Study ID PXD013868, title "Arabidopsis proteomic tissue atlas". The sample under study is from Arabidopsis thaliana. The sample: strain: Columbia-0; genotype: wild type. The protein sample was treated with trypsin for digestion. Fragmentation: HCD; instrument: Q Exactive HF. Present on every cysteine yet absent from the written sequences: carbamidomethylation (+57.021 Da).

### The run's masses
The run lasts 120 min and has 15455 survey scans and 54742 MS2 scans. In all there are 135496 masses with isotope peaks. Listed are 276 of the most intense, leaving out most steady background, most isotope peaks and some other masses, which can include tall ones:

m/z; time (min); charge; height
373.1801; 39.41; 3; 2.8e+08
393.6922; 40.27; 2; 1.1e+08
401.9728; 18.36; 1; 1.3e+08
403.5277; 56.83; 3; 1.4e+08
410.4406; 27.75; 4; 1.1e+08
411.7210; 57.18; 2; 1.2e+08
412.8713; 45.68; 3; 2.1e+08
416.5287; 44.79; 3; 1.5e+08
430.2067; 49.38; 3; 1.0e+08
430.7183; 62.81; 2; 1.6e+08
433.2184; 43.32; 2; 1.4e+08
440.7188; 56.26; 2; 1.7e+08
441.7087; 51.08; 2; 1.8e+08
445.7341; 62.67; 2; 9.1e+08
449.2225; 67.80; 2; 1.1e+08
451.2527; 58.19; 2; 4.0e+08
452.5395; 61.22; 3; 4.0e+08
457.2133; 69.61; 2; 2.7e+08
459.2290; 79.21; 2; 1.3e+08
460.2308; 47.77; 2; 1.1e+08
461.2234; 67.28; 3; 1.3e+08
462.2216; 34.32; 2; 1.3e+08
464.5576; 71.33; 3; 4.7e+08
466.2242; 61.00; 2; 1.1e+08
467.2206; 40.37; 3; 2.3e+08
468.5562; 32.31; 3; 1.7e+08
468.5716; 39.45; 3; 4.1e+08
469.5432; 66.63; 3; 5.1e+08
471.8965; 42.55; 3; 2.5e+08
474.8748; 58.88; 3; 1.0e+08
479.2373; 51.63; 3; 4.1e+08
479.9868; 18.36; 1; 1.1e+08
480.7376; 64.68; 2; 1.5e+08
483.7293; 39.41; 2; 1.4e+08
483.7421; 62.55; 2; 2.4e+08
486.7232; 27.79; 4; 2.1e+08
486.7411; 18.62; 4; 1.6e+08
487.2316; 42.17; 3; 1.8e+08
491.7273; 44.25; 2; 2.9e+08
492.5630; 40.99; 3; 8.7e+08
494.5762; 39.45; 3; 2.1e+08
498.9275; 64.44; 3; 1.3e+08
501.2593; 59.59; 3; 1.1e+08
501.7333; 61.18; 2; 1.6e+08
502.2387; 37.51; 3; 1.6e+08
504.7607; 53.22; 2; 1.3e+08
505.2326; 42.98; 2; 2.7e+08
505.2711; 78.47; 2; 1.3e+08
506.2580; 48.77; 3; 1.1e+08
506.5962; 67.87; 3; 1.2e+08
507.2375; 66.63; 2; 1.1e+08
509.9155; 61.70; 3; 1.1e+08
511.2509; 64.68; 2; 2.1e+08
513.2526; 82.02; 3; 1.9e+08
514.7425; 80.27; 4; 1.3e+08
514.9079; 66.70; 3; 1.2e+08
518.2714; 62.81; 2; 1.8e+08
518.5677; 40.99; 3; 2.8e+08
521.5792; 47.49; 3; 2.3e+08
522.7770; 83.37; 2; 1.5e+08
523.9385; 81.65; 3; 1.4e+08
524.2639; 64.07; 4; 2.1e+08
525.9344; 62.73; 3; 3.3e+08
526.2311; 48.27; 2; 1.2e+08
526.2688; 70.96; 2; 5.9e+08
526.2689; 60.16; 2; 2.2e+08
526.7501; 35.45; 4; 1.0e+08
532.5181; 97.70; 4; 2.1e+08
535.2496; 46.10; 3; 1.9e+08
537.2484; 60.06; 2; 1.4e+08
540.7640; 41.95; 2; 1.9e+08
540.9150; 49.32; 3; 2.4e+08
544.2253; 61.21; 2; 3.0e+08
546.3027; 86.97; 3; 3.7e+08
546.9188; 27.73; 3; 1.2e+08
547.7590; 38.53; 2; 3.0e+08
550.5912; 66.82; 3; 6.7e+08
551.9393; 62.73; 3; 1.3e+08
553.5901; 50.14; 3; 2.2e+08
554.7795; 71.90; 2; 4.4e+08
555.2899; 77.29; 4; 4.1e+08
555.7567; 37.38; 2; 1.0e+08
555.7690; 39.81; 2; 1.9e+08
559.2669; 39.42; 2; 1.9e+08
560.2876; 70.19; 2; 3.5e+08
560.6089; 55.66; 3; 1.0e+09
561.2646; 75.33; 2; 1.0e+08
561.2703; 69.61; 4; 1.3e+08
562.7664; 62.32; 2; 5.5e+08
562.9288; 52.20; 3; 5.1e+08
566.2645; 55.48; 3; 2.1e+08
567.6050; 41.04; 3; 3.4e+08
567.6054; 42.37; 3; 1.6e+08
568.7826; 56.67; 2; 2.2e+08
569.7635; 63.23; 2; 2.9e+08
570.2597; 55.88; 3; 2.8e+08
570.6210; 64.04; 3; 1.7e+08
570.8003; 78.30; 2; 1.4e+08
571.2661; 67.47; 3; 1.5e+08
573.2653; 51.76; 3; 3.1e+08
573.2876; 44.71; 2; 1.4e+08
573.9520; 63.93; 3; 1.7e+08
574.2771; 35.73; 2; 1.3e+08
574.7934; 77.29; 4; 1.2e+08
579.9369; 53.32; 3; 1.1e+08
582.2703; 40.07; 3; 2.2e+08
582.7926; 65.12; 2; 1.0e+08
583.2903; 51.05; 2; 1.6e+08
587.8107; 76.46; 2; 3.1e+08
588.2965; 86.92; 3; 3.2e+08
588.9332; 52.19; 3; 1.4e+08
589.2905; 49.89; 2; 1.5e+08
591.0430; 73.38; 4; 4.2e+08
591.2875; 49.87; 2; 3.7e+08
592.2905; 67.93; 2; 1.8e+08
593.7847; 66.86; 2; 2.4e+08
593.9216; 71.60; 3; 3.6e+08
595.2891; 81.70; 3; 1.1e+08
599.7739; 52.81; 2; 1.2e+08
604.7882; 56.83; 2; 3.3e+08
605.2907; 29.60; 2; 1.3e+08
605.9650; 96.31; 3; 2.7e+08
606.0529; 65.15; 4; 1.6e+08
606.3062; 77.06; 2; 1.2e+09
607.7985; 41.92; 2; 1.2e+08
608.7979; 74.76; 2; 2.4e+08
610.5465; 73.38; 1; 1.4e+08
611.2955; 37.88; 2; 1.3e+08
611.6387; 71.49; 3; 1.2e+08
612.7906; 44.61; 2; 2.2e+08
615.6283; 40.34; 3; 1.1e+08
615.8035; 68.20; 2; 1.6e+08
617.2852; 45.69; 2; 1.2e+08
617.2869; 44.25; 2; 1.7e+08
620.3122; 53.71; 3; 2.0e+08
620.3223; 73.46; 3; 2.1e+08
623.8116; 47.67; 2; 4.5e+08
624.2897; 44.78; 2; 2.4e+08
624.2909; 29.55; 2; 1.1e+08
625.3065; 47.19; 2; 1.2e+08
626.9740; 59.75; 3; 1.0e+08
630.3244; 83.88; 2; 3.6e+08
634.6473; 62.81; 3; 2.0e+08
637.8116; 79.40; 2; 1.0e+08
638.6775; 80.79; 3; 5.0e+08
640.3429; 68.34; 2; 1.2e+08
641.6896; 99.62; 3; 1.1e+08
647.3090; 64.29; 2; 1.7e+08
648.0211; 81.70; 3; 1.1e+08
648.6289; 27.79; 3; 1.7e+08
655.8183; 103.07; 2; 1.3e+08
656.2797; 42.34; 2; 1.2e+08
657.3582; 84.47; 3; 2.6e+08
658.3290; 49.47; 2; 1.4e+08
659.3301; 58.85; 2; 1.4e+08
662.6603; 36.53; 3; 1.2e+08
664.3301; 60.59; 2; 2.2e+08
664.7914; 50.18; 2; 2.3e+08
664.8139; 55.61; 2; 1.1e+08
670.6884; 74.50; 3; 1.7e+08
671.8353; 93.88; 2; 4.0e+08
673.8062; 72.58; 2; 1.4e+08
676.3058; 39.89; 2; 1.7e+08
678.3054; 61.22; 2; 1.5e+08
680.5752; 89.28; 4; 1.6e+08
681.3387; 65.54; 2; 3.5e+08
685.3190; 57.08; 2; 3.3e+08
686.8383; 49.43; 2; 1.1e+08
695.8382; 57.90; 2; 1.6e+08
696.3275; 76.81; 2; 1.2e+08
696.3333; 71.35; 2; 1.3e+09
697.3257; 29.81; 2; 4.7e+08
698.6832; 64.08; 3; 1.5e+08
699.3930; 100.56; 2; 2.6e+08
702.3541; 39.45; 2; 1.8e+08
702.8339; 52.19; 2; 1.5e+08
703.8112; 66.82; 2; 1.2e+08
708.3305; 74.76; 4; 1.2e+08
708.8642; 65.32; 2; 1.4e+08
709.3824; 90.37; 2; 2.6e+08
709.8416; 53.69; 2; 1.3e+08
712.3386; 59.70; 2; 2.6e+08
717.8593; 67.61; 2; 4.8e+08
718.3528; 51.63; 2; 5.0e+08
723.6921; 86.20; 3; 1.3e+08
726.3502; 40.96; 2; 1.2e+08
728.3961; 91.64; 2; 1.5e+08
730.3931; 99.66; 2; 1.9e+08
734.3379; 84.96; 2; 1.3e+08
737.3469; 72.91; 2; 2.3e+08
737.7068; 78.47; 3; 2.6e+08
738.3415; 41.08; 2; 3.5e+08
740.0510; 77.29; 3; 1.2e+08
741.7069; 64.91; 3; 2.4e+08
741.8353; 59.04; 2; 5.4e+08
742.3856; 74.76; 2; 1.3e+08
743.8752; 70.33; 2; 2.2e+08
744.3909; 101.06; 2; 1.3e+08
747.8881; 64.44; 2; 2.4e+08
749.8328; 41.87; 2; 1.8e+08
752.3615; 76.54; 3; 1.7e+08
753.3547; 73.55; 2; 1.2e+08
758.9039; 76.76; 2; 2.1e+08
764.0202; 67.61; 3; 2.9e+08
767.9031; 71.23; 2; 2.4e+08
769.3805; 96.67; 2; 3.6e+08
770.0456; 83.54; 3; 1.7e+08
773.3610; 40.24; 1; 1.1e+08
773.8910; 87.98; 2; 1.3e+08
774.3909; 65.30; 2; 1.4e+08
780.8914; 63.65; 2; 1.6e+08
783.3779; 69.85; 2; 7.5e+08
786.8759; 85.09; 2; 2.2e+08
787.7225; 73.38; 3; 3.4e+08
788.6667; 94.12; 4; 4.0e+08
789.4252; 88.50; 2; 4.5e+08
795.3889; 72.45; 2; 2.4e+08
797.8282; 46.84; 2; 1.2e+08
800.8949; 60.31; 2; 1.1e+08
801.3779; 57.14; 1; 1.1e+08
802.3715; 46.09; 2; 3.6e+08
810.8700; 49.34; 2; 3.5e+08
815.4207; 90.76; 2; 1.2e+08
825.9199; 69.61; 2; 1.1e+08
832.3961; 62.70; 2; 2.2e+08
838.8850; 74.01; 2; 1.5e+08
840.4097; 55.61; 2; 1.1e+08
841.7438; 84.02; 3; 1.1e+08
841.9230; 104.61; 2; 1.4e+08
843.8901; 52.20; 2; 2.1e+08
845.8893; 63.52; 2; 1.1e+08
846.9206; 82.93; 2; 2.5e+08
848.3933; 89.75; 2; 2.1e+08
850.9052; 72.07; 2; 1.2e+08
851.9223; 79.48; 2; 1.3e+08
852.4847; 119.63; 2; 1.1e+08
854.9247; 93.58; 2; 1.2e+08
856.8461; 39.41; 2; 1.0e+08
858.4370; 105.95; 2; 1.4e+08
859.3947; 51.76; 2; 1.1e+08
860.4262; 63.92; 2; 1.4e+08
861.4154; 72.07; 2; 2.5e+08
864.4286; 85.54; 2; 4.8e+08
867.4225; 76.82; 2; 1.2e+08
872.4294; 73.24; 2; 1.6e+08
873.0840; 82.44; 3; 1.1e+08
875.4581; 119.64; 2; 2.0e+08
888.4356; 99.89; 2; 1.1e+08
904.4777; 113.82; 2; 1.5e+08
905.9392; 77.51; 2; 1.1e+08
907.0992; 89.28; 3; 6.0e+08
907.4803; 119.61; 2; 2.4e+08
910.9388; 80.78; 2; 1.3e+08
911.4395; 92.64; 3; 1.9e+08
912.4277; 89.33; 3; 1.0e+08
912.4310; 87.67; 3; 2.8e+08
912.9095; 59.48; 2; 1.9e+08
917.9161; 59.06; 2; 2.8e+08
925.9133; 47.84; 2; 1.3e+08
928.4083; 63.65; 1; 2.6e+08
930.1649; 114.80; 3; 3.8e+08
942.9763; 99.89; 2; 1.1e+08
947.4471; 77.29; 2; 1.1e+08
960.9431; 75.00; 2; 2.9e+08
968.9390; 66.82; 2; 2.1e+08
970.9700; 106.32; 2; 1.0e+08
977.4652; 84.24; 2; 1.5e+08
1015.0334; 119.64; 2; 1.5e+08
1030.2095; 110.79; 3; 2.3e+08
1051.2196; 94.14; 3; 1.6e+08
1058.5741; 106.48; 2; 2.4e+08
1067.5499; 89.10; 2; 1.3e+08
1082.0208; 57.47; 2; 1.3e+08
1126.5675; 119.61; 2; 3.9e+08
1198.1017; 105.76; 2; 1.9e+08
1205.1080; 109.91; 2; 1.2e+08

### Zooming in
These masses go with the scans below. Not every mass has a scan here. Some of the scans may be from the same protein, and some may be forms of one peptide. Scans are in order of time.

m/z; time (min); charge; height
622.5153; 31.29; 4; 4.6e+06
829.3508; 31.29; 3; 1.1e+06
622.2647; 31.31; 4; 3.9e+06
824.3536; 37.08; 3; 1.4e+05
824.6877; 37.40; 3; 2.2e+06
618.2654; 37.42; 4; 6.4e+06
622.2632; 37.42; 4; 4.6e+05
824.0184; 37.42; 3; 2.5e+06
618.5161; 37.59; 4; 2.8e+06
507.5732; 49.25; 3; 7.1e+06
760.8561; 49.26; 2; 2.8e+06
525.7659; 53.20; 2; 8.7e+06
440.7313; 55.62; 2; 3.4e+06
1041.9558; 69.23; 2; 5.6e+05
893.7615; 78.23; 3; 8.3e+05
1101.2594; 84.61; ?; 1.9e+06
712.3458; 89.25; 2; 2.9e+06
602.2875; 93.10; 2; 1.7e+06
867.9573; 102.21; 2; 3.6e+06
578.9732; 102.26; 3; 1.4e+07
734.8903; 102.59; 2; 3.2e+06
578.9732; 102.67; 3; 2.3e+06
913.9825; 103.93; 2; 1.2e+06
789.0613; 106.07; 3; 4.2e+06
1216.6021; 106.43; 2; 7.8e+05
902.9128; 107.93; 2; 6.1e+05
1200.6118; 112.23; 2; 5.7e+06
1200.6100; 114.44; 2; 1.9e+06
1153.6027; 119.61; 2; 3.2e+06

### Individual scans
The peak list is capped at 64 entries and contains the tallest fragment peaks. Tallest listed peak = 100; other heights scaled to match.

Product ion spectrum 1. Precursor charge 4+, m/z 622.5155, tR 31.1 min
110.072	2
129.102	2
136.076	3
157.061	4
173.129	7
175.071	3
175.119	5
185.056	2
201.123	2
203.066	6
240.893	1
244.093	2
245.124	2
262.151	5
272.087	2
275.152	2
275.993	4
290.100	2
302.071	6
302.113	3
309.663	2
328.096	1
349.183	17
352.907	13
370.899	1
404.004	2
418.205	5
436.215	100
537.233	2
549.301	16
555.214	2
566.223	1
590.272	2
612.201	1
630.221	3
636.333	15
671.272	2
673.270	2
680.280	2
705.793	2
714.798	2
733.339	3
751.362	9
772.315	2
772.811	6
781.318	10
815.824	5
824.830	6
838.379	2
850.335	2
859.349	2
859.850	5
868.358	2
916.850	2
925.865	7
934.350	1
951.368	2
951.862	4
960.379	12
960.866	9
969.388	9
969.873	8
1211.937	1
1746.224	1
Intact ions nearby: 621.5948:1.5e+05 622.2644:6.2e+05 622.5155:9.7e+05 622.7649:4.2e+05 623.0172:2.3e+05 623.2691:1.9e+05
Plausible peptides:
1. ESM[+15.9949]EHPRPYSESDSSDSLSSSR via the M+1 peak (high)
Source protein: 2-(3-amino-3-carboxypropyl)histidine synthase subunit 2 (AXX17_At3g54040, A0A178VG74)
Labelled peaks: y4+ = 436.215 | y3+ = 349.183 | y5+ = 549.301 | y6+ = 636.333 | b17-H2O++ = 960.379 | b13++ = 781.318 | y7+ = 751.362 | b17-NH3++ = 960.866 | b17++ = 969.388 | b16++ = 925.865 | internal SL-CO = 173.129 | b14++ = 824.830 | internal SD = 203.066 | b13-NH3++ = 772.811 | b14-H2O++ = 815.824 | y4-H2O+ = 418.205 | y2+ = 262.151 | y1+ = 175.119 | b15-NH3++ = 859.850 | internal SS-H2O = 157.061 | Imm-Y = 136.076 | internal SS = 175.071 | y7-H2O+ = 733.339 | b5+ = 630.221 | b11-H2O++ = 671.272 | y5++ = 275.152 | b11++ = 680.280 | b15-H2O++ = 859.349 | y2-NH3+ = 245.124 | internal SL = 201.123 | internal SDS-H2O = 272.087 | b13-H2O++ = 772.315 | b16-H2O++ = 916.850 | y6-H2O++ = 309.663 | y8+ = 838.379 | b15++ = 868.358 | internal SD-H2O = 185.056 | b12-H2O++ = 714.798 | internal SDS = 290.100 | Imm-H = 110.072 | b5-H2O+ = 612.201 | b5-CH4SO+ = 566.223

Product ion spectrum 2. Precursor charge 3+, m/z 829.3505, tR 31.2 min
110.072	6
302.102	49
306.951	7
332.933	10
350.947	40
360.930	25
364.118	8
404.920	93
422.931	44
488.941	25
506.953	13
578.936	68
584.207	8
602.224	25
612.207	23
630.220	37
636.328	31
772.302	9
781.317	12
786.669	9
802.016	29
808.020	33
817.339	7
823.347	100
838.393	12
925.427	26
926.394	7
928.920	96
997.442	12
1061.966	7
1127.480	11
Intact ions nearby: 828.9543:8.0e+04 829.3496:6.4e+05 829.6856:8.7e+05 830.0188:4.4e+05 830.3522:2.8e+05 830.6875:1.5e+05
Plausible peptides:
1. ESM[+15.9949]EHPRPYSESDSSDSLSSSR (fairly high)
Source protein: 2-(3-amino-3-carboxypropyl)histidine synthase subunit 2 (AXX17_At3g54040, A0A178VG74)
Labelled peaks: precursor-H2O+++ = 823.347 | y17++ = 928.920 | b5+ = 630.220 | precursor-CH4SO+++ = 808.020 | y6+ = 636.328 | y9+ = 925.427 | a5+ = 602.224 | b5-H2O+ = 612.207 | y8+ = 838.393 | y18++ = 997.442 | b13++ = 781.317 | y11+ = 1127.480 | b13-H2O++ = 772.302 | b3+ = 364.118 | y19++ = 1061.966 | Imm-H = 110.072

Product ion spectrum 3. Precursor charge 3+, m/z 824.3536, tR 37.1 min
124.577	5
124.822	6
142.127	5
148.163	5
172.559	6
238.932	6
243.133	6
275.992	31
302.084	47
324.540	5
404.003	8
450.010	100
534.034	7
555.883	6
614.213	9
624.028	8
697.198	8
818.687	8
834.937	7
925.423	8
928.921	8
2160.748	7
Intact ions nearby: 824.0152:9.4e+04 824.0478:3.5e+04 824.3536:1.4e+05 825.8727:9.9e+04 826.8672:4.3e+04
Plausible peptides:
1. ESMEHPRPYSESDSSDSLSSSR via the M+1 peak (low)
Source protein: 2-(3-amino-3-carboxypropyl)histidine synthase subunit 2 (AXX17_At3g54040, A0A178VG74), if the peptide is right
Labelled peaks: b5+ = 614.213 | y9+ = 925.423 | y17++ = 928.921

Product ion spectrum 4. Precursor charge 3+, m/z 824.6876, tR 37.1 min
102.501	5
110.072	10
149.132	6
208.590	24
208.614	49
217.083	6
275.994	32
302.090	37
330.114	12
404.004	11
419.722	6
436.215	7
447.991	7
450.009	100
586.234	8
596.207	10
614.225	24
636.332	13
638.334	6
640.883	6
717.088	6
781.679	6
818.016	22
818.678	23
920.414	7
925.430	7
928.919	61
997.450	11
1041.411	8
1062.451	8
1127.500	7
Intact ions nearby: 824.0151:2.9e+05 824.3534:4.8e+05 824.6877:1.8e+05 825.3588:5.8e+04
Plausible peptides:
1. ESMEHPRPYSESDSSDSLSSSR via the M+2 peak (fairly high)
Source protein: 2-(3-amino-3-carboxypropyl)histidine synthase subunit 2 (AXX17_At3g54040, A0A178VG74)
Labelled peaks: y17++ = 928.919 | b5+ = 614.225 | precursor-H2O+++ = 818.016 | y6+ = 636.332 | b3-H2O+ = 330.114 | y18++ = 997.450 | b5-H2O+ = 596.207 | Imm-H = 110.072 | a5+ = 586.234 | y17-NH3++ = 920.414 | y4+ = 436.215 | y9+ = 925.430 | b9+ = 1127.500 | b2+ = 217.083

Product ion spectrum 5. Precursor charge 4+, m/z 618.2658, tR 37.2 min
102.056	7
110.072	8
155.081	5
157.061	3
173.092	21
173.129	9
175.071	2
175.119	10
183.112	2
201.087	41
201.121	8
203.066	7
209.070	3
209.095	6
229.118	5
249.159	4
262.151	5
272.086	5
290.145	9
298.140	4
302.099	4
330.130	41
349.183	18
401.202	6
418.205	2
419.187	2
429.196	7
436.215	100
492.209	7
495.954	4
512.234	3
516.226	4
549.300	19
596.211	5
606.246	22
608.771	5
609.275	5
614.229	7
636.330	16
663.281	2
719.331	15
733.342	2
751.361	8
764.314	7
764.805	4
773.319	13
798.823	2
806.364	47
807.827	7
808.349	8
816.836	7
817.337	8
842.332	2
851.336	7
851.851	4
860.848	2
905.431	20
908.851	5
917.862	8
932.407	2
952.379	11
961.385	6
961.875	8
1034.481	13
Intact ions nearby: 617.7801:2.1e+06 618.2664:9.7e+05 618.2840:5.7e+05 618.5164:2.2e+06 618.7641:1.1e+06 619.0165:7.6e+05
Against scan 2, this peptide measures about 16.00 Da lighter. The peaks in common include that scan's y6+. Moved by the same mass, divided by the ion's charge: that scan's b5+ to 614.229, b13++ to 773.319.
Plausible peptides:
1. ESMEHPRPYSESDSSDSLSSSR (fairly high)
Source protein: 2-(3-amino-3-carboxypropyl)histidine synthase subunit 2 (AXX17_At3g54040, A0A178VG74)
Labelled peaks: y4+ = 436.215 | y5+ = 549.300 | y3+ = 349.183 | y6+ = 636.330 | b13++ = 773.319 | b17-H2O++ = 952.379 | y1+ = 175.119 | b16++ = 917.862 | y7+ = 751.361 | Imm-H = 110.072 | b14++ isotope = 817.337 | b13-H2O++ = 764.314 | b14-H2O++ = 807.827 | b5+ = 614.229 | internal SD = 203.066 | a1+ = 102.056 | b14++ = 816.836 | b15-H2O++ = 851.336 | b17++ = 961.385 | b16-H2O++ = 908.851 | y2+ = 262.151 | b5-H2O+ = 596.211 | b13-NH3++ = 764.805 | internal SS-H2O = 157.061 | internal SS = 175.071 | b11-H2O++ = 663.281 | y4-H2O+ = 418.205 | y7-H2O+ = 733.342 | y4-NH3+ = 419.187

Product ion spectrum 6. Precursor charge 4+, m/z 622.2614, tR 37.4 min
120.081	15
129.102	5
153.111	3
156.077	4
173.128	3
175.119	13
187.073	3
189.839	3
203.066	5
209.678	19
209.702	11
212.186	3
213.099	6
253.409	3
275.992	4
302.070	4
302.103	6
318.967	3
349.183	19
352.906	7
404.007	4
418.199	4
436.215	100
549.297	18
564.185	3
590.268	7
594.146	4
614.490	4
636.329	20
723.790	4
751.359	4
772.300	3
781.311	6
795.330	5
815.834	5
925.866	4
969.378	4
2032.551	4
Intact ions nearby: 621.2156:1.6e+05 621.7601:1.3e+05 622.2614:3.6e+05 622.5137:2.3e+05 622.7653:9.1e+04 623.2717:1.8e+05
Compared with scan 5, the neutral mass is about 15.98 Da heavier. Shared peaks include that scan's y1+, y3+, y4+, y5+, y6+ and y7+. Moved by the same mass, divided by the ion's charge: that scan's b13++ to 781.311, b16++ to 925.866, b17++ to 969.378.
Plausible peptides:
1. ESM[+15.9949]EHPRPYSESDSSDSLSSSR (fairly high)
Source protein: 2-(3-amino-3-carboxypropyl)histidine synthase subunit 2 (AXX17_At3g54040, A0A178VG74)
Labelled peaks: y4+ = 436.215 | y6+ = 636.329 | y3+ = 349.183 | y5+ = 549.297 | y1+ = 175.119 | b13++ = 781.311 | internal SD = 203.066 | b14-H2O++ = 815.834 | b12++ = 723.790 | b16++ = 925.866 | y7+ = 751.359 | y4-H2O+ = 418.199 | b17++ = 969.378 | b13-H2O++ = 772.300

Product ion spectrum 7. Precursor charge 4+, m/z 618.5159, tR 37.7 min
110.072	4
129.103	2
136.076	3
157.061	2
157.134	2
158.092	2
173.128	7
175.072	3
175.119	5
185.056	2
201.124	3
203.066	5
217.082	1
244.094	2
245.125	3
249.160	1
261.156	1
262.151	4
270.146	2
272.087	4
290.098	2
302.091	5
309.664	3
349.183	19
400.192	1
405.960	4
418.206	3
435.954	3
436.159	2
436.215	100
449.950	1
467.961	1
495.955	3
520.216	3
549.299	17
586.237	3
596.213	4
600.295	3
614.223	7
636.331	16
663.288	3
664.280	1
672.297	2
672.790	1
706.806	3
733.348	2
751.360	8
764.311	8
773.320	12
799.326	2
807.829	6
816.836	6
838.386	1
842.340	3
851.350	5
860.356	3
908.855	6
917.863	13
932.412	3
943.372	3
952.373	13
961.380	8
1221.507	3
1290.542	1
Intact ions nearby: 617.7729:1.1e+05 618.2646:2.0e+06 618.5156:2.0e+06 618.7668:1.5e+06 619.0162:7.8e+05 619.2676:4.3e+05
Plausible peptides:
1. ESMEHPRPYSESDSSDSLSSSR via the M+1 peak (high)
Source protein: 2-(3-amino-3-carboxypropyl)histidine synthase subunit 2 (AXX17_At3g54040, A0A178VG74)
Labelled peaks: y4+ = 436.215 | y3+ = 349.183 | y5+ = 549.299 | y6+ = 636.331 | b17-H2O++ = 952.373 | b16++ = 917.863 | b13++ = 773.320 | y7+ = 751.360 | b17++ = 961.380 | b13-H2O++ = 764.311 | b5+ = 614.223 | internal SL-CO = 173.128 | b14++ = 816.836 | b14-H2O++ = 807.829 | b16-H2O++ = 908.855 | internal SD = 203.066 | b15-H2O++ = 851.350 | y1+ = 175.119 | internal SDS-H2O = 272.087 | Imm-H = 110.072 | b5-H2O+ = 596.213 | y2+ = 262.151 | Imm-Y = 136.076 | y4-H2O+ = 418.206 | b11-H2O++ = 663.288 | y6-H2O++ = 309.664 | b15++ = 860.356 | internal SS = 175.072 | internal SL = 201.124 | y2-NH3+ = 245.125 | internal SS-H2O = 157.061 | internal SDS = 290.098 | y7-H2O+ = 733.348 | internal SD-H2O = 185.056 | y1-NH3+ = 158.092 | b2+ = 217.082 | y8+ = 838.386

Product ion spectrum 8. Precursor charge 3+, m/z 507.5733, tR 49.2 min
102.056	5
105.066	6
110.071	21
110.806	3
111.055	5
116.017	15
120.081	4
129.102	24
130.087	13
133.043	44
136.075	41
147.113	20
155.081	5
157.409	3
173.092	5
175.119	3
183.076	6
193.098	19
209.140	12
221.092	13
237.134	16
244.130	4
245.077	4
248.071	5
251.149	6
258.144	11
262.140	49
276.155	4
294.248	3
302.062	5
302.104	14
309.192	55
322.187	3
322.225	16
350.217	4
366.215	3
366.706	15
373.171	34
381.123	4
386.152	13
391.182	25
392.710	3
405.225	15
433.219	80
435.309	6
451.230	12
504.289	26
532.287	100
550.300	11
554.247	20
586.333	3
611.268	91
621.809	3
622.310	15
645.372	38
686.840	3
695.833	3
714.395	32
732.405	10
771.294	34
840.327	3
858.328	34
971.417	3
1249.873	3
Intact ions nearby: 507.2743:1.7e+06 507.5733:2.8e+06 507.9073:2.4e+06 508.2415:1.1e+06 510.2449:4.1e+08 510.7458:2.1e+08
Plausible peptides:
1. EAIHVISCGYEDK (high)
Source protein: Cellulose synthase A catalytic subunit 1 [UDP-forming] (CESA1, O48946) (or a close relative)
Labelled peaks: b5-H2O+ = 532.287 | y5+ = 611.268 | b4-H2O+ = 433.219 | y2+ = 262.140 | Imm-C(cam) = 133.043 | Imm-Y = 136.075 | b6-H2O+ = 645.372 | y3-H2O+ = 373.171 | y6+ = 771.294 | y7+ = 858.328 | y3+ = 391.182 | y1-H2O+ = 129.102 | Imm-H = 110.071 | y4+ = 554.247 | y1+ = 147.113 | internal GY-CO = 193.098 | internal HV = 237.134 | b7-H2O++ = 366.706 | y6++ = 386.152 | y1-NH3+ = 130.087 | internal GY = 221.092 | internal HV-CO = 209.140 | b4+ = 451.230 | b5+ = 550.300 | b7-H2O+ = 732.405 | b2-H2O+ = 183.076 | internal IH = 251.149 | internal SC = 248.071 | a1+ = 102.056 | a2+ = 173.092 | internal ED = 245.077 | y2-H2O+ = 244.130 | internal CGY = 381.123 | internal IHV = 350.217 | y8+ = 971.417 | y7-H2O+ = 840.327 | internal AIH = 322.187

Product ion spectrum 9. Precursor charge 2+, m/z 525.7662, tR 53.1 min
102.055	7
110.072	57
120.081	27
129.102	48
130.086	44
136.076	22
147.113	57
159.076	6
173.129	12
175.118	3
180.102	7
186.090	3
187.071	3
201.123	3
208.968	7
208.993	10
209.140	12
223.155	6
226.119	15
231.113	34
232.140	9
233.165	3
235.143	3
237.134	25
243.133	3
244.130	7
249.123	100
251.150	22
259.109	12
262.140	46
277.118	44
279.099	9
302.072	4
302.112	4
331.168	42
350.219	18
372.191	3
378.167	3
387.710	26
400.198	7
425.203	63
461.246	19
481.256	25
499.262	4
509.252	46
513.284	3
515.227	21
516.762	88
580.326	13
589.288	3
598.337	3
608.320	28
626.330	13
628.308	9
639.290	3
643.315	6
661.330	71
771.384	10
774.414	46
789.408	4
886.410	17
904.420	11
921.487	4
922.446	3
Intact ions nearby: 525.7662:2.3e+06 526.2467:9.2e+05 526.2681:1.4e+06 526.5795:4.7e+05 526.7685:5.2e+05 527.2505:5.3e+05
Plausible peptides:
1. EFLHVYDK (high)
Source protein: Small RNA degrading nuclease 1 (SDN1, A3KPE8)
Labelled peaks: a2+ = 249.123 | precursor-H2O++ = 516.762 | y5+ = 661.330 | y3+ = 425.203 | y1+ = 147.113 | Imm-H = 110.072 | y1-H2O+ = 129.102 | y6+ = 774.414 | b4-H2O+ = 509.252 | y2+ = 262.140 | b2+ = 277.118 | y1-NH3+ = 130.086 | y5++ = 331.168 | b5-H2O+ = 608.320 | Imm-F = 120.081 | y6++ = 387.710 | internal HV = 237.134 | internal LH = 251.150 | Imm-Y = 136.076 | internal HVYD = 515.227 | y7++ = 461.246 | internal LHV = 350.219 | b7-H2O+ = 886.410 | b5+ = 626.330 | b2-H2O+ = 259.109 | internal HV-CO = 209.140 | b7+ = 904.420 | b6-H2O+ = 771.384 | internal YD = 279.099 | a1+ = 102.055 | y2-H2O+ = 244.130 | internal HVY = 400.198 | y5-H2O+ = 643.315 | internal LH-CO = 223.155 | y7+ = 921.487 | a5+ = 598.337 | internal VYD = 378.167 | b3-H2O+ = 372.191 | internal LHVY = 513.284

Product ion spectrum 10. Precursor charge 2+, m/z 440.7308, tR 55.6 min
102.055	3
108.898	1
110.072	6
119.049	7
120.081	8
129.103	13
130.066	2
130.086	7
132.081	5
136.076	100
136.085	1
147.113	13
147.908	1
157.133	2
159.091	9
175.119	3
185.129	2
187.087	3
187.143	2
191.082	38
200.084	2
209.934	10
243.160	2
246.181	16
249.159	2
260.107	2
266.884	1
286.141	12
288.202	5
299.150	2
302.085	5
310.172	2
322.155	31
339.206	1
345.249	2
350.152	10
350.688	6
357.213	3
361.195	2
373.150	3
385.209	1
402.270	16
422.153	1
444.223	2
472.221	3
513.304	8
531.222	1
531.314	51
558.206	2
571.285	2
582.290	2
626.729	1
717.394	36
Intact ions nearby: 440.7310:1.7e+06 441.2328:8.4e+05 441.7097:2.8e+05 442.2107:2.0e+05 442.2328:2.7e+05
Plausible peptides:
1. YWEGVVK (high)
Source protein: Disease resistance protein ADR1 (ADR1, Q9FW44)
Labelled peaks: Imm-Y = 136.076 | y5+ = 531.314 | y6+ = 717.394 | a2+ = 322.155 | y2+ = 246.181 | y4+ = 402.270 | y1+ = 147.113 | y1-H2O+ = 129.103 | internal EGV = 286.141 | b2+ = 350.152 | Imm-W = 159.091 | y5-H2O+ = 513.304 | y1-NH3+ = 130.086 | y6-NH3++ = 350.688 | internal WEGV = 472.221 | Imm-E = 102.055 | internal WEG = 373.150 | y3+ = 345.249 | internal EGVV = 385.209

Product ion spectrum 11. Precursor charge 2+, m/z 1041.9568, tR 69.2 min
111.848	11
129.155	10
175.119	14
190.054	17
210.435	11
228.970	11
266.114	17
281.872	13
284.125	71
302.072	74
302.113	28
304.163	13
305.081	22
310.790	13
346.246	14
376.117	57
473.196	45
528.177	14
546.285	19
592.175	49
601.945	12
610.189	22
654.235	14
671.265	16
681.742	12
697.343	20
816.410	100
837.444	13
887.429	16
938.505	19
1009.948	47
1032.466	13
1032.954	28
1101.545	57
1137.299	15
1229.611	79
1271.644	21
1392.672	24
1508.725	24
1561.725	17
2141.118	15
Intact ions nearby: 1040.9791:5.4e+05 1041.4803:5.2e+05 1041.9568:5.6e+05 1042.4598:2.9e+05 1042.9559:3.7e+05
Plausible peptides:
1. [+42.0106]-M[+15.9949]DASM[+15.9949]MAGLDGLPEEDKAK (fairly high)
Source protein: Mitochondrial import inner membrane translocase subunit TIM9 (TIM9, Q9XGX9)
Labelled peaks: y7+ = 816.410 | y10+ = 1101.545 | b3+ = 376.117 | b5-H2O+ = 592.175 | precursor-H2O++ = 1032.954 | b5+ = 610.189 | b2+ = 305.081 | y12+ = 1271.644 | b1+ = 190.054 | y3+ = 346.246

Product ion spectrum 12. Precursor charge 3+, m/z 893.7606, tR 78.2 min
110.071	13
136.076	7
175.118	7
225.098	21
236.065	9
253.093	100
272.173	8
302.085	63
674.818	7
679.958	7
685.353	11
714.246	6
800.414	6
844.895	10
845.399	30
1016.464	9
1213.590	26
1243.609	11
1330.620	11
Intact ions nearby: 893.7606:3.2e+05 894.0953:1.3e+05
Plausible peptides:
1. DHPGM[+15.9949]IQVFLGHSGGLDTDGNELPR via the M+1 peak (medium)
2. DHP[+15.9949]GMIQVFLGHSGGLDTDGNELPR via the M+1 peak (very low)
Source protein: Cellulose synthase A catalytic subunit 1 [UDP-forming] (CESA1, O48946) (or a close relative)
Labelled peaks (first sequence): b2+ = 253.093 | y23++ = 1213.590 | a2+ = 225.098 | Imm-H = 110.071 | y13+ = 1330.620 | y12+ = 1243.609 | y6+ = 685.353 | y9+ = 1016.464 | y2+ = 272.173 | b12++ = 674.818 | y1+ = 175.118

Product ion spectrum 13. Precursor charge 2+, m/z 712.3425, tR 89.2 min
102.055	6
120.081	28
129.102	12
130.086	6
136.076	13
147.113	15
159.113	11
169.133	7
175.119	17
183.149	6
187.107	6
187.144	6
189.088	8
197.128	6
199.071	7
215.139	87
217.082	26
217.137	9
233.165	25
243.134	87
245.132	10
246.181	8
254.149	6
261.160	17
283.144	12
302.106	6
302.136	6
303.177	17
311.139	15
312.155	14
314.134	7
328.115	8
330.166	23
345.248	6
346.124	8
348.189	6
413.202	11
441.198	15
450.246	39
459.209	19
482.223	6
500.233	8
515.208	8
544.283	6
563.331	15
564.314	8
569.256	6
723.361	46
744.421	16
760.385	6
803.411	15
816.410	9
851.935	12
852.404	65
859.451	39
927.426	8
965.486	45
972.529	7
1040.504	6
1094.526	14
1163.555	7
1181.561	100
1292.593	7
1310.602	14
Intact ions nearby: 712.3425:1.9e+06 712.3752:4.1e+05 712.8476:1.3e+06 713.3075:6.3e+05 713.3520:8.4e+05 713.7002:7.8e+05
Plausible peptides:
1. IESELECIFQR (fairly high)
Source protein: hypothetical protein (AT9943_LOCUS10908, A0A7G2ENQ0)
Labelled peaks: y9+ = 1181.561 | a2+ = 215.139 | b2+ = 243.134 | y6+ = 852.404 | y5+ = 723.361 | y7+ = 965.486 | y3+ = 450.246 | Imm-F = 120.081 | internal ES = 217.082 | b3+ = 330.166 | b4+ = 459.209 | y1+ = 175.119 | y2+ = 303.177 | b4-H2O+ = 441.198 | y4+ = 563.331 | y8+ = 1094.526 | b3-H2O+ = 312.155 | y10+ = 1310.602 | internal ESE-H2O = 328.115 | internal ESE = 346.124 | internal ES-CO = 189.088 | y10-H2O+ = 1292.593 | internal ES-H2O = 199.071 | y9-H2O+ = 1163.555 | Imm-E = 102.055
Further peaks fit a co-eluting peptide: FLSPSEVSVDTIDGENVVVK (3+), giving y1+ = 147.113 | y2+ = 246.181 | b2+ = 261.160 | y3+ = 345.248 | b3+ = 348.189 | y7+ = 744.421 | b7+ = 760.385 | y8+ = 859.451 | y9+ = 972.529

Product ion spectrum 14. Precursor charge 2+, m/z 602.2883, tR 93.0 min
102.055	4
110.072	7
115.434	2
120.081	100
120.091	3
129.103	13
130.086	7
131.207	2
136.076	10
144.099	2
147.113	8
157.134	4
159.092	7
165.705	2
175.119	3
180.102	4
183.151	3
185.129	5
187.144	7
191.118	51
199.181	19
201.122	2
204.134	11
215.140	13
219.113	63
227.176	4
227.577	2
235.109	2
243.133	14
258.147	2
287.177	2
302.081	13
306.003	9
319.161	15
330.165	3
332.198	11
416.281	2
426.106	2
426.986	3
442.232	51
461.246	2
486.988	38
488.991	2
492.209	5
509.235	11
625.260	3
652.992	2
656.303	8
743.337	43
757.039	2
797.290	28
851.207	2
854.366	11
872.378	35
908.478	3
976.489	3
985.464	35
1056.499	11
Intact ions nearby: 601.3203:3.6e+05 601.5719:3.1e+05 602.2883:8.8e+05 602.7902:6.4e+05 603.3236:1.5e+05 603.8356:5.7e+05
Plausible peptides:
1. FALESFW[+3.9949]DGK (fairly high)
Source protein: 5-methyltetrahydropteroyltriglutamate--homocysteine methyltransferase 1 (MS1, O50008) (or a close relative)
Labelled peaks: Imm-F = 120.081 | b2+ = 219.113 | a2+ = 191.118 | y6+ = 743.337 | y7+ = 872.378 | y8+ = 985.464 | y3+ = 319.161 | internal LE = 243.133 | internal LE-CO = 215.140 | y1-H2O+ = 129.103 | b3+ = 332.198 | y9+ = 1056.499 | y2+ = 204.134 | y4+ = 509.235 | y7-H2O+ = 854.366 | y5+ = 656.303 | y1+ = 147.113 | Imm-W = 159.092 | y1-NH3+ = 130.086 | y4-NH3+ = 492.209 | internal AL = 185.129 | Imm-E = 102.055 | internal AL-CO = 157.134 | internal LES = 330.165 | internal SF = 235.109

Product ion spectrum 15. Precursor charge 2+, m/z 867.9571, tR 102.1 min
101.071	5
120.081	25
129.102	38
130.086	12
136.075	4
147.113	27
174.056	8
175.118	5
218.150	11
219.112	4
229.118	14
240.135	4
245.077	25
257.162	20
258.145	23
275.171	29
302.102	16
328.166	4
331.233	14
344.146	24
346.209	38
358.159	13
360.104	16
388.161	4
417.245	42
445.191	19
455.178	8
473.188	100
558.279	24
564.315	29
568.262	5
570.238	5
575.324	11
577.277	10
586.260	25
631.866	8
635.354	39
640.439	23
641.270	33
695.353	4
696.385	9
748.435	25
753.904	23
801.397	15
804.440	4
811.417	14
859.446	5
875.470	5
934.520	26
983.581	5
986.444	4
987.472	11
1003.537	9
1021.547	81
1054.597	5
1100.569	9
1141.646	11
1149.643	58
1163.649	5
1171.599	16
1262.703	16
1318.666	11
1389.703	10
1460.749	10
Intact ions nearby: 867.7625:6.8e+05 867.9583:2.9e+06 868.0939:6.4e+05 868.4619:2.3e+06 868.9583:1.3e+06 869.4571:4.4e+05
Plausible peptides:
1. LDDEIKSWLAFAAQK (high)
Source protein: 5-methyltetrahydropteroyltriglutamate--homocysteine methyltransferase 1 (MS1, O50008)
Labelled peaks: b4+ = 473.188 | y9+ = 1021.547 | y10+ = 1149.643 | y4+ = 417.245 | y6+ = 635.354 | y1-H2O+ = 129.102 | y3+ = 346.209 | y5+ = 564.315 | y2+ = 275.171 | y1+ = 147.113 | y8+ = 934.520 | internal DE = 245.077 | y7+ = 748.435 | Imm-F = 120.081 | b3+ = 344.146 | y2-NH3+ = 258.145 | y13++ = 753.904 | y2-H2O+ = 257.162 | a4+ = 445.191 | internal DDE = 360.104 | b10+ = 1171.599 | b7+ = 801.397 | y14++ = 811.417 | b2+ = 229.118 | internal DEI = 358.159 | y1-NH3+ = 130.086 | b8+ = 987.472 | b11+ = 1318.666 | y10++ = 575.324 | b13+ = 1460.749 | b12+ = 1389.703 | y12++ = 696.385 | b9+ = 1100.569 | y9-H2O+ = 1003.537 | b4-H2O+ = 455.178 | y11++ = 631.866 | Imm-Q = 101.071 | precursor-NH3++ = 859.446 | b5-H2O+ = 568.262 | internal AF = 219.112 | b12++ = 695.353

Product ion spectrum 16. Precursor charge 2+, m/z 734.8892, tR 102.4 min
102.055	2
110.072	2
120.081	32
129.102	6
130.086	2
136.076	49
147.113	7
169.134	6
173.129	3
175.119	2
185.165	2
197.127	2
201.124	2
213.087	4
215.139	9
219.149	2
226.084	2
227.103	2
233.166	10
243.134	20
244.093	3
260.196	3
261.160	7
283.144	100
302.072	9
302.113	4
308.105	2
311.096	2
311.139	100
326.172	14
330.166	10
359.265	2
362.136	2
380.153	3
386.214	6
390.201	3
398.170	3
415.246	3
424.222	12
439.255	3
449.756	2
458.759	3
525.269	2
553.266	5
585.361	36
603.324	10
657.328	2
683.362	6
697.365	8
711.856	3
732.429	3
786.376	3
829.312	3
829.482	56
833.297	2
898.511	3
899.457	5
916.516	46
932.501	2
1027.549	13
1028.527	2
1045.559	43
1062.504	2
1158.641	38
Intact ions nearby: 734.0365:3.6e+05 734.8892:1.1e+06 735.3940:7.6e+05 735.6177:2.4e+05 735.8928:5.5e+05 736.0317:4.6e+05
Plausible peptides:
1. YFIESPFPEVLK (high)
Source protein: General transcription and DNA repair factor IIH helicase/translocase subunit XPB1 (XPB1, Q38861) (or a close relative)
Labelled peaks: a2+ = 283.144 | b2+ = 311.139 | y7+ = 829.482 | Imm-Y = 136.076 | y8+ = 916.516 | y9+ = 1045.559 | y10+ = 1158.641 | y5+ = 585.361 | Imm-F = 120.081 | internal IE = 243.134 | internal PEV = 326.172 | y9-H2O+ = 1027.549 | b3+ = 424.222 | internal FI-CO = 233.166 | internal IES = 330.166 | internal IE-CO = 215.139 | y1+ = 147.113 | internal FI = 261.160 | y1-H2O+ = 129.102 | b4+ = 553.266 | y6+ = 732.429 | y2+ = 260.196 | internal FIE = 390.201 | y7++ = 415.246 | internal PEVL = 439.255 | y8-H2O+ = 898.511 | y8++ = 458.759 | y1-NH3+ = 130.086 | y9-NH3+ = 1028.527 | Imm-E = 102.055 | a4+ = 525.269 | y3+ = 359.265 | y8-H2O++ = 449.756 | internal PE = 227.103

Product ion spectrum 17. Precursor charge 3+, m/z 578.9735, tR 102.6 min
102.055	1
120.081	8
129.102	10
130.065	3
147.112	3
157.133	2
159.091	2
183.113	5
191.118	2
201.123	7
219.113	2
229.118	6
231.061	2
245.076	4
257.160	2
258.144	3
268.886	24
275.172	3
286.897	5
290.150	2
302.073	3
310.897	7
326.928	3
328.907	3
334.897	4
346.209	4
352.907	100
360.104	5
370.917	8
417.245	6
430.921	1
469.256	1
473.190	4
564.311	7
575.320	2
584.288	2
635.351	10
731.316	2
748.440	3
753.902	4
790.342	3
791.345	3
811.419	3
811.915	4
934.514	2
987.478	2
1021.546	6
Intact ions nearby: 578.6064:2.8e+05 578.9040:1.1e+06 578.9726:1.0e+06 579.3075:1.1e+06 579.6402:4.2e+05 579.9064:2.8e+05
The same neutral mass as scan 15, in a different charge state and at about the same time. The peaks in common include scan 15's y5+, y6+, y7+, y8+, y9+, y10++, y13++ and y14++.
Plausible peptides:
1. LDDEIKSWLAFAAQK (high)
Source protein: 5-methyltetrahydropteroyltriglutamate--homocysteine methyltransferase 1 (MS1, O50008)
Labelled peaks: y1-H2O+ = 129.102 | y6+ = 635.351 | Imm-F = 120.081 | y5+ = 564.311 | a2+ = 201.123 | y4+ = 417.245 | b2+ = 229.118 | y9+ = 1021.546 | internal DDE = 360.104 | y3+ = 346.209 | y14++ isotope = 811.915 | b4+ = 473.190 | y13++ = 753.902 | y7+ = 748.440 | y2+ = 275.172 | y14++ = 811.419 | y2-NH3+ = 258.144 | y1+ = 147.112 | internal AFA = 290.150 | b8+ = 987.478 | y10++ = 575.320 | Imm-W = 159.091 | y2-H2O+ = 257.160 | y8+ = 934.514 | Imm-E = 102.055

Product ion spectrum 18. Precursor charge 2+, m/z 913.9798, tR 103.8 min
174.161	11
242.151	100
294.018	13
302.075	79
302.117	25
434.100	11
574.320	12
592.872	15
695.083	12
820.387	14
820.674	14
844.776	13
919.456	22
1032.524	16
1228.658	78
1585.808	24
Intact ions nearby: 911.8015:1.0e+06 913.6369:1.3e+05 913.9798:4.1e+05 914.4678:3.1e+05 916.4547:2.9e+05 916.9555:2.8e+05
Plausible peptides:
1. IQLDEPVLVMDLEGQK (fairly high)
Source protein: 5-methyltetrahydropteroyltriglutamate--homocysteine methyltransferase 1 (MS1, O50008)
Labelled peaks: b2+ = 242.151 | y11+ = 1228.658 | y14+ = 1585.808 | y8+ = 919.456 | y9+ = 1032.524 | y7+ = 820.387 | y5+ = 574.320

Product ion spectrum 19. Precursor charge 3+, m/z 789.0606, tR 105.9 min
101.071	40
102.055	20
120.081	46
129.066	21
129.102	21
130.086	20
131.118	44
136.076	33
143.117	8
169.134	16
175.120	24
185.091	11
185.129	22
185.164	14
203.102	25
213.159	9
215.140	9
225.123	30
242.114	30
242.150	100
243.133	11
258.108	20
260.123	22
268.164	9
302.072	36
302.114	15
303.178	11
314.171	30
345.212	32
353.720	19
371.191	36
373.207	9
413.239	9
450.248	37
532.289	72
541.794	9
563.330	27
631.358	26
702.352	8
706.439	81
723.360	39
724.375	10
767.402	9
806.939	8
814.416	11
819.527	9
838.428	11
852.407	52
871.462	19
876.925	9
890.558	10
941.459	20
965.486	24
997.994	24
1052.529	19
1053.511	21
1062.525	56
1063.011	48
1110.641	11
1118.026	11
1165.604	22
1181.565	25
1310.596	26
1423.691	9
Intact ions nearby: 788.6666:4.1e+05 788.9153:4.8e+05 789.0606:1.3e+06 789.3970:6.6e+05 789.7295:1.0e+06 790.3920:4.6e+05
Compared with scan 13, the neutral mass is about 941.49 Da heavier. Recurring here: scan 13's y2+, y3+, y4+, y5+, y6+, y7+, y9+ and y10+.
Plausible peptides:
1. IQELENSKIESELECIFQR (high)
Source protein: hypothetical protein (AT9943_LOCUS10908, A0A7G2ENQ0)
Labelled peaks: b2+ = 242.150 | y17++ = 1062.525 | y6+ = 852.407 | Imm-F = 120.081 | Imm-Q = 101.071 | y5+ = 723.360 | y3+ = 450.248 | b3+ = 371.191 | b2-NH3+ = 225.123 | y4+ = 563.330 | y10+ = 1310.596 | y9+ = 1181.565 | y1+ = 175.120 | y7+ = 965.486 | y16++ = 997.994 | y17-H2O++ = 1053.511 | Imm-E = 102.055 | y15++ = 941.459 | internal QE = 258.108 | y18-NH3++ = 1118.026 | internal EL = 243.133 | y2+ = 303.178 | internal EL-CO = 215.140 | y11+ = 1423.691 | y12-H2O++ = 767.402 | y14++ = 876.925

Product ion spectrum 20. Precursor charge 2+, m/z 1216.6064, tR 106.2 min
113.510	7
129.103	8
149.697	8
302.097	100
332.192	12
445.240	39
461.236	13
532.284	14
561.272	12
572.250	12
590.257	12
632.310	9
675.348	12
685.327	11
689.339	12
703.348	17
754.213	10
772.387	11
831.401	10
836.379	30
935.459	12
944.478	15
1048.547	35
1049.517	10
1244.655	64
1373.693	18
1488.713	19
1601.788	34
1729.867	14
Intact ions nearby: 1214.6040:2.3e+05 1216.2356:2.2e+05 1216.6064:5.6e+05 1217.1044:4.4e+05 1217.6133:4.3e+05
Plausible peptides:
1. AAGATW[+31.9898]IQLDEPVLVM[+15.9949]DLEGQK (medium)
Source protein: 5-methyltetrahydropteroyltriglutamate--homocysteine methyltransferase 1 (MS1, O50008), if the peptide is right
Labelled peaks: y11+ = 1244.655 | y9+ = 1048.547 | y14+ = 1601.788 | y7+ = 836.379 | y13+ = 1488.713 | y12+ = 1373.693 | b7+ = 703.348 | b9+ = 944.478 | y15+ = 1729.867 | y4+ = 461.236 | a7+ = 675.348 | b6-H2O+ = 572.250 | y8+ = 935.459 | y6+ = 689.339 | y3+ = 332.192 | b6+ = 590.257 | b7-H2O+ = 685.327 | y7-CH4SO+ = 772.387 | b8+ = 831.401 | y1-H2O+ = 129.103

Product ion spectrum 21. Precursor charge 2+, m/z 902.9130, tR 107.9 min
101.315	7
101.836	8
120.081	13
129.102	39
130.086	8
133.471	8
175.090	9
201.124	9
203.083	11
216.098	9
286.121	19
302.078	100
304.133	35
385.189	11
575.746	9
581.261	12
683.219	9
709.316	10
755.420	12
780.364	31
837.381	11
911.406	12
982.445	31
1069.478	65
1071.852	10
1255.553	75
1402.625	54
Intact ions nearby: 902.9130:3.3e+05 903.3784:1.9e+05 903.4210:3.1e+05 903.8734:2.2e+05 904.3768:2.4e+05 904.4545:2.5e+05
Plausible peptides:
1. AMTVFWSAMAQSMTSR (high)
Source protein: 5-methyltetrahydropteroyltriglutamate--homocysteine methyltransferase 1 (MS1, O50008)
Labelled peaks: y11+ = 1255.553 | y10+ = 1069.478 | y12+ = 1402.625 | b3+ = 304.133 | y7+ = 780.364 | y9+ = 982.445 | b3-H2O+ = 286.121 | Imm-F = 120.081 | y5+ = 581.261 | y8+ = 911.406 | b2+ = 203.083 | b4-H2O+ = 385.189 | y6+ = 709.316 | a2+ = 175.090 | internal QS = 216.098 | internal TV = 201.124

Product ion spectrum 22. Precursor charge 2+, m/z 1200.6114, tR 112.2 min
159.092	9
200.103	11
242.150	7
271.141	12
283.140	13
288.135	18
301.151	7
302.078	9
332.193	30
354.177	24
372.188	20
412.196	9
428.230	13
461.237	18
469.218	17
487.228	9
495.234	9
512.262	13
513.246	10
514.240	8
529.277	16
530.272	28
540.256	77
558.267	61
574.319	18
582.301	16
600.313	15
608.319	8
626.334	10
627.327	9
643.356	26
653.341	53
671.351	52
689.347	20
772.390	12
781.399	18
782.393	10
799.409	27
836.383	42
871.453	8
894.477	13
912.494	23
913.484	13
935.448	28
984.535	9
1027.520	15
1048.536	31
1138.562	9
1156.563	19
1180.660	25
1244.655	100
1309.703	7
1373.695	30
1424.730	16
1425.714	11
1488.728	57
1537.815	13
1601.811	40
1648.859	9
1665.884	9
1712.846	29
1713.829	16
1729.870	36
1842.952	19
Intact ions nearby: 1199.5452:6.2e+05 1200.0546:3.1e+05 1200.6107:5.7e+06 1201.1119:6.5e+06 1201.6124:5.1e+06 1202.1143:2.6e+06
Plausible peptides:
1. AAGATWIQLDEPVLVM[+15.9949]DLEGQK (high)
Source protein: 5-methyltetrahydropteroyltriglutamate--homocysteine methyltransferase 1 (MS1, O50008)
Labelled peaks: y11+ = 1244.655 | b6-H2O+ = 540.256 | b6+ = 558.267 | y13+ = 1488.728 | b7-H2O+ = 653.341 | b7+ = 671.351 | y7+ = 836.383 | y14+ = 1601.811 | y15+ = 1729.870 | y9+ = 1048.536 | y3+ = 332.193 | y12+ = 1373.695 | y15-NH3+ = 1712.846 | y8+ = 935.448 | a6+ = 530.272 | b8+ = 799.409 | a7+ = 643.356 | y11-CH4SO+ = 1180.660 | b5-H2O+ = 354.177 | b9+ = 912.494 | y6+ = 689.347 | b5+ = 372.188 | y16+ = 1842.952 | b11+ = 1156.563 | y4+ = 461.237 | y5+ = 574.319 | internal TW = 288.135 | b8-H2O+ = 781.399 | internal TWIQ = 529.277 | y13-CH4SO+ = 1424.730 | b10+ = 1027.520 | y14-CH4SO+ = 1537.815 | b9-H2O+ = 894.477 | internal WIQ = 428.230 | b4+ = 271.141 | b3+ = 200.103 | y9-CH4SO+ = 984.535 | b11-H2O+ = 1138.562 | Imm-W = 159.092 | y8-CH4SO+ = 871.453 | internal AGAT = 301.151 | y12-CH4SO+ = 1309.703 | internal IQ = 242.150

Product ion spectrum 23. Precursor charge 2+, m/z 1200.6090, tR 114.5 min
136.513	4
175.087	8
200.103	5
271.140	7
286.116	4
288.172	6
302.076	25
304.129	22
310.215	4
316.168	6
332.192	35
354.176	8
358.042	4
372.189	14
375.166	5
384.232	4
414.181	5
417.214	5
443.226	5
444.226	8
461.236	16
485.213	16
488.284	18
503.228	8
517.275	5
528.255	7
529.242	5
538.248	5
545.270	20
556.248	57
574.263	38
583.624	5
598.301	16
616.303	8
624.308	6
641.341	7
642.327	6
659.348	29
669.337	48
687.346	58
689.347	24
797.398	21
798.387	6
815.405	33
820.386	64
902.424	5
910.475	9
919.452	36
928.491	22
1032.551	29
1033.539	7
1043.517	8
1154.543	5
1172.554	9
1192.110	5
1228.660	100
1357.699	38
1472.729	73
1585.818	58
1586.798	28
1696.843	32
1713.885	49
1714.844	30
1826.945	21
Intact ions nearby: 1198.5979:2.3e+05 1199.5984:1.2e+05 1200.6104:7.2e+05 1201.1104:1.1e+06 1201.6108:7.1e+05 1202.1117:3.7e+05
Same precursor as scan 22, but 2 min later. A modification may sit on another residue here, which would move the fragments between the two sites. The peaks in common include scan 22's b3+, b4+, b5+, y3+, y4+ and y6+.
Plausible peptides:
1. AAGATW[+15.9949]IQLDEPVLVMDLEGQK (fairly high)
Source protein: 5-methyltetrahydropteroyltriglutamate--homocysteine methyltransferase 1 (MS1, O50008)
Labelled peaks: y11+ = 1228.660 | y13+ = 1472.729 | y7+ = 820.386 | y14+ = 1585.818 | b7+ = 687.346 | b6-H2O+ = 556.248 | y15+ = 1713.885 | b7-H2O+ = 669.337 | b6+ = 574.263 | y12+ = 1357.699 | y8+ = 919.452 | y3+ = 332.192 | b8+ = 815.405 | y15-NH3+ = 1696.843 | a7+ = 659.348 | y9+ = 1032.551 | y6+ = 689.347 | b9+ = 928.491 | internal TW[+15.9949] = 304.129 | y16+ = 1826.945 | b8-H2O+ = 797.398 | internal TW[+15.9949]IQ = 545.270 | y4+ = 461.236 | b5+ = 372.189 | b11+ = 1172.554 | b9-H2O+ = 910.475 | b5-H2O+ = 354.176 | b10+ = 1043.517 | internal W[+15.9949]IQ = 444.226 | b4+ = 271.140 | b8-NH3+ = 798.387 | internal W[+15.9949]I = 316.168 | internal W[+15.9949]I-CO = 288.172 | precursor-NH3++ = 1192.110 | internal ATW[+15.9949] = 375.166 | internal TW[+15.9949]I = 417.214 | b11-H2O+ = 1154.543 | b3+ = 200.103 | y8-NH3+ = 902.424 | y4-H2O+ = 443.226 | internal PVL = 310.215 | internal TW[+15.9949]-H2O = 286.116

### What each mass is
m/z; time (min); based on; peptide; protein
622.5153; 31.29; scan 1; ESM[+15.9949]EHPRPYSESDSSDSLSSSR via the M+1 peak; 2-(3-amino-3-carboxypropyl)histidine synthase subunit 2 (A0A178VG74)
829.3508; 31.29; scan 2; ESM[+15.9949]EHPRPYSESDSSDSLSSSR; 2-(3-amino-3-carboxypropyl)histidine synthase subunit 2 (A0A178VG74)
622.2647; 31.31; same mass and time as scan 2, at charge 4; ESM[+15.9949]EHPRPYSESDSSDSLSSSR; 2-(3-amino-3-carboxypropyl)histidine synthase subunit 2 (A0A178VG74)
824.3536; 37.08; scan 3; ESMEHPRPYSESDSSDSLSSSR via the M+1 peak (uncertain); 2-(3-amino-3-carboxypropyl)histidine synthase subunit 2 (A0A178VG74), if the peptide is right
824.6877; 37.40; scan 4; ESMEHPRPYSESDSSDSLSSSR via the M+2 peak; 2-(3-amino-3-carboxypropyl)histidine synthase subunit 2 (A0A178VG74)
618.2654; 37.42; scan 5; ESMEHPRPYSESDSSDSLSSSR; 2-(3-amino-3-carboxypropyl)histidine synthase subunit 2 (A0A178VG74)
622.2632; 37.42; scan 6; ESM[+15.9949]EHPRPYSESDSSDSLSSSR; 2-(3-amino-3-carboxypropyl)histidine synthase subunit 2 (A0A178VG74)
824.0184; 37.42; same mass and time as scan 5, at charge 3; ESMEHPRPYSESDSSDSLSSSR; 2-(3-amino-3-carboxypropyl)histidine synthase subunit 2 (A0A178VG74)
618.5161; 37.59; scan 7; ESMEHPRPYSESDSSDSLSSSR via the M+1 peak; 2-(3-amino-3-carboxypropyl)histidine synthase subunit 2 (A0A178VG74)
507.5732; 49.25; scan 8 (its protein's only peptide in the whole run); EAIHVISCGYEDK; CESA1 (or a close relative) (rests on one peptide)
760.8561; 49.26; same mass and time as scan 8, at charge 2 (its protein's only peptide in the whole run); EAIHVISCGYEDK; CESA1 (or a close relative) (rests on one peptide)
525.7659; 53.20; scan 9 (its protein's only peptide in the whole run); EFLHVYDK; SDN1 (rests on one peptide)
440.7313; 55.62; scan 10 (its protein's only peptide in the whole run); YWEGVVK; ADR1 (rests on one peptide)
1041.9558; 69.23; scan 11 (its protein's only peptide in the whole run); [+42.0106]-M[+15.9949]DASM[+15.9949]MAGLDGLPEEDKAK; TIM9 (rests on one peptide)
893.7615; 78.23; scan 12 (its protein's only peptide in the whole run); DHPGM[+15.9949]IQVFLGHSGGLDTDGNELPR via the M+1 peak (site uncertain); CESA1 (or a close relative) (rests on one peptide)
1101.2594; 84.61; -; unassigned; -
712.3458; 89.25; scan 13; IESELECIFQR; hypothetical protein (A0A7G2ENQ0)
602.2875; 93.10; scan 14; FALESFW[+3.9949]DGK; MS1 (or a close relative)
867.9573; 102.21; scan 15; LDDEIKSWLAFAAQK; MS1
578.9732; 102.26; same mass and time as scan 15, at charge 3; LDDEIKSWLAFAAQK; MS1
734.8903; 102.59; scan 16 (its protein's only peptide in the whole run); YFIESPFPEVLK; XPB1 (or a close relative) (rests on one peptide)
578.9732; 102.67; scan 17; LDDEIKSWLAFAAQK; MS1
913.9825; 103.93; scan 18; IQLDEPVLVMDLEGQK; MS1
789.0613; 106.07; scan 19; IQELENSKIESELECIFQR; hypothetical protein (A0A7G2ENQ0)
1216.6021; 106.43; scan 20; AAGATW[+31.9898]IQLDEPVLVM[+15.9949]DLEGQK (uncertain); MS1, if the peptide is right
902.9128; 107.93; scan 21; AMTVFWSAMAQSMTSR; MS1
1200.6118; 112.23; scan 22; AAGATWIQLDEPVLVM[+15.9949]DLEGQK; MS1
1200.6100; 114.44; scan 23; AAGATW[+15.9949]IQLDEPVLVMDLEGQK; MS1
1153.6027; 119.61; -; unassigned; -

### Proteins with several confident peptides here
- Scans 8 and 12: 2 peptides of Cellulose synthase A catalytic subunit 1 [UDP-forming] (CESA1, O48946). These scans cover residues 496-520 and 751-763 of its 1081 residues. Each could also come from a close relative.
- Scans 13 and 19: 2 peptides of hypothetical protein (AT9943_LOCUS10908, A0A7G2ENQ0). These scans cover residues 329-347 of its 718 residues.
- Scans 14, 15, 17, 18, 21, 22 and 23: 5 peptides of 5-methyltetrahydropteroyltriglutamate--homocysteine methyltransferase 1 (MS1, O50008). These scans cover residues 19-28, 197-218, 343-357 and 537-552 of its 765 residues. 1 of the peptides could also come from a close relative. Scan 20 may belong here too.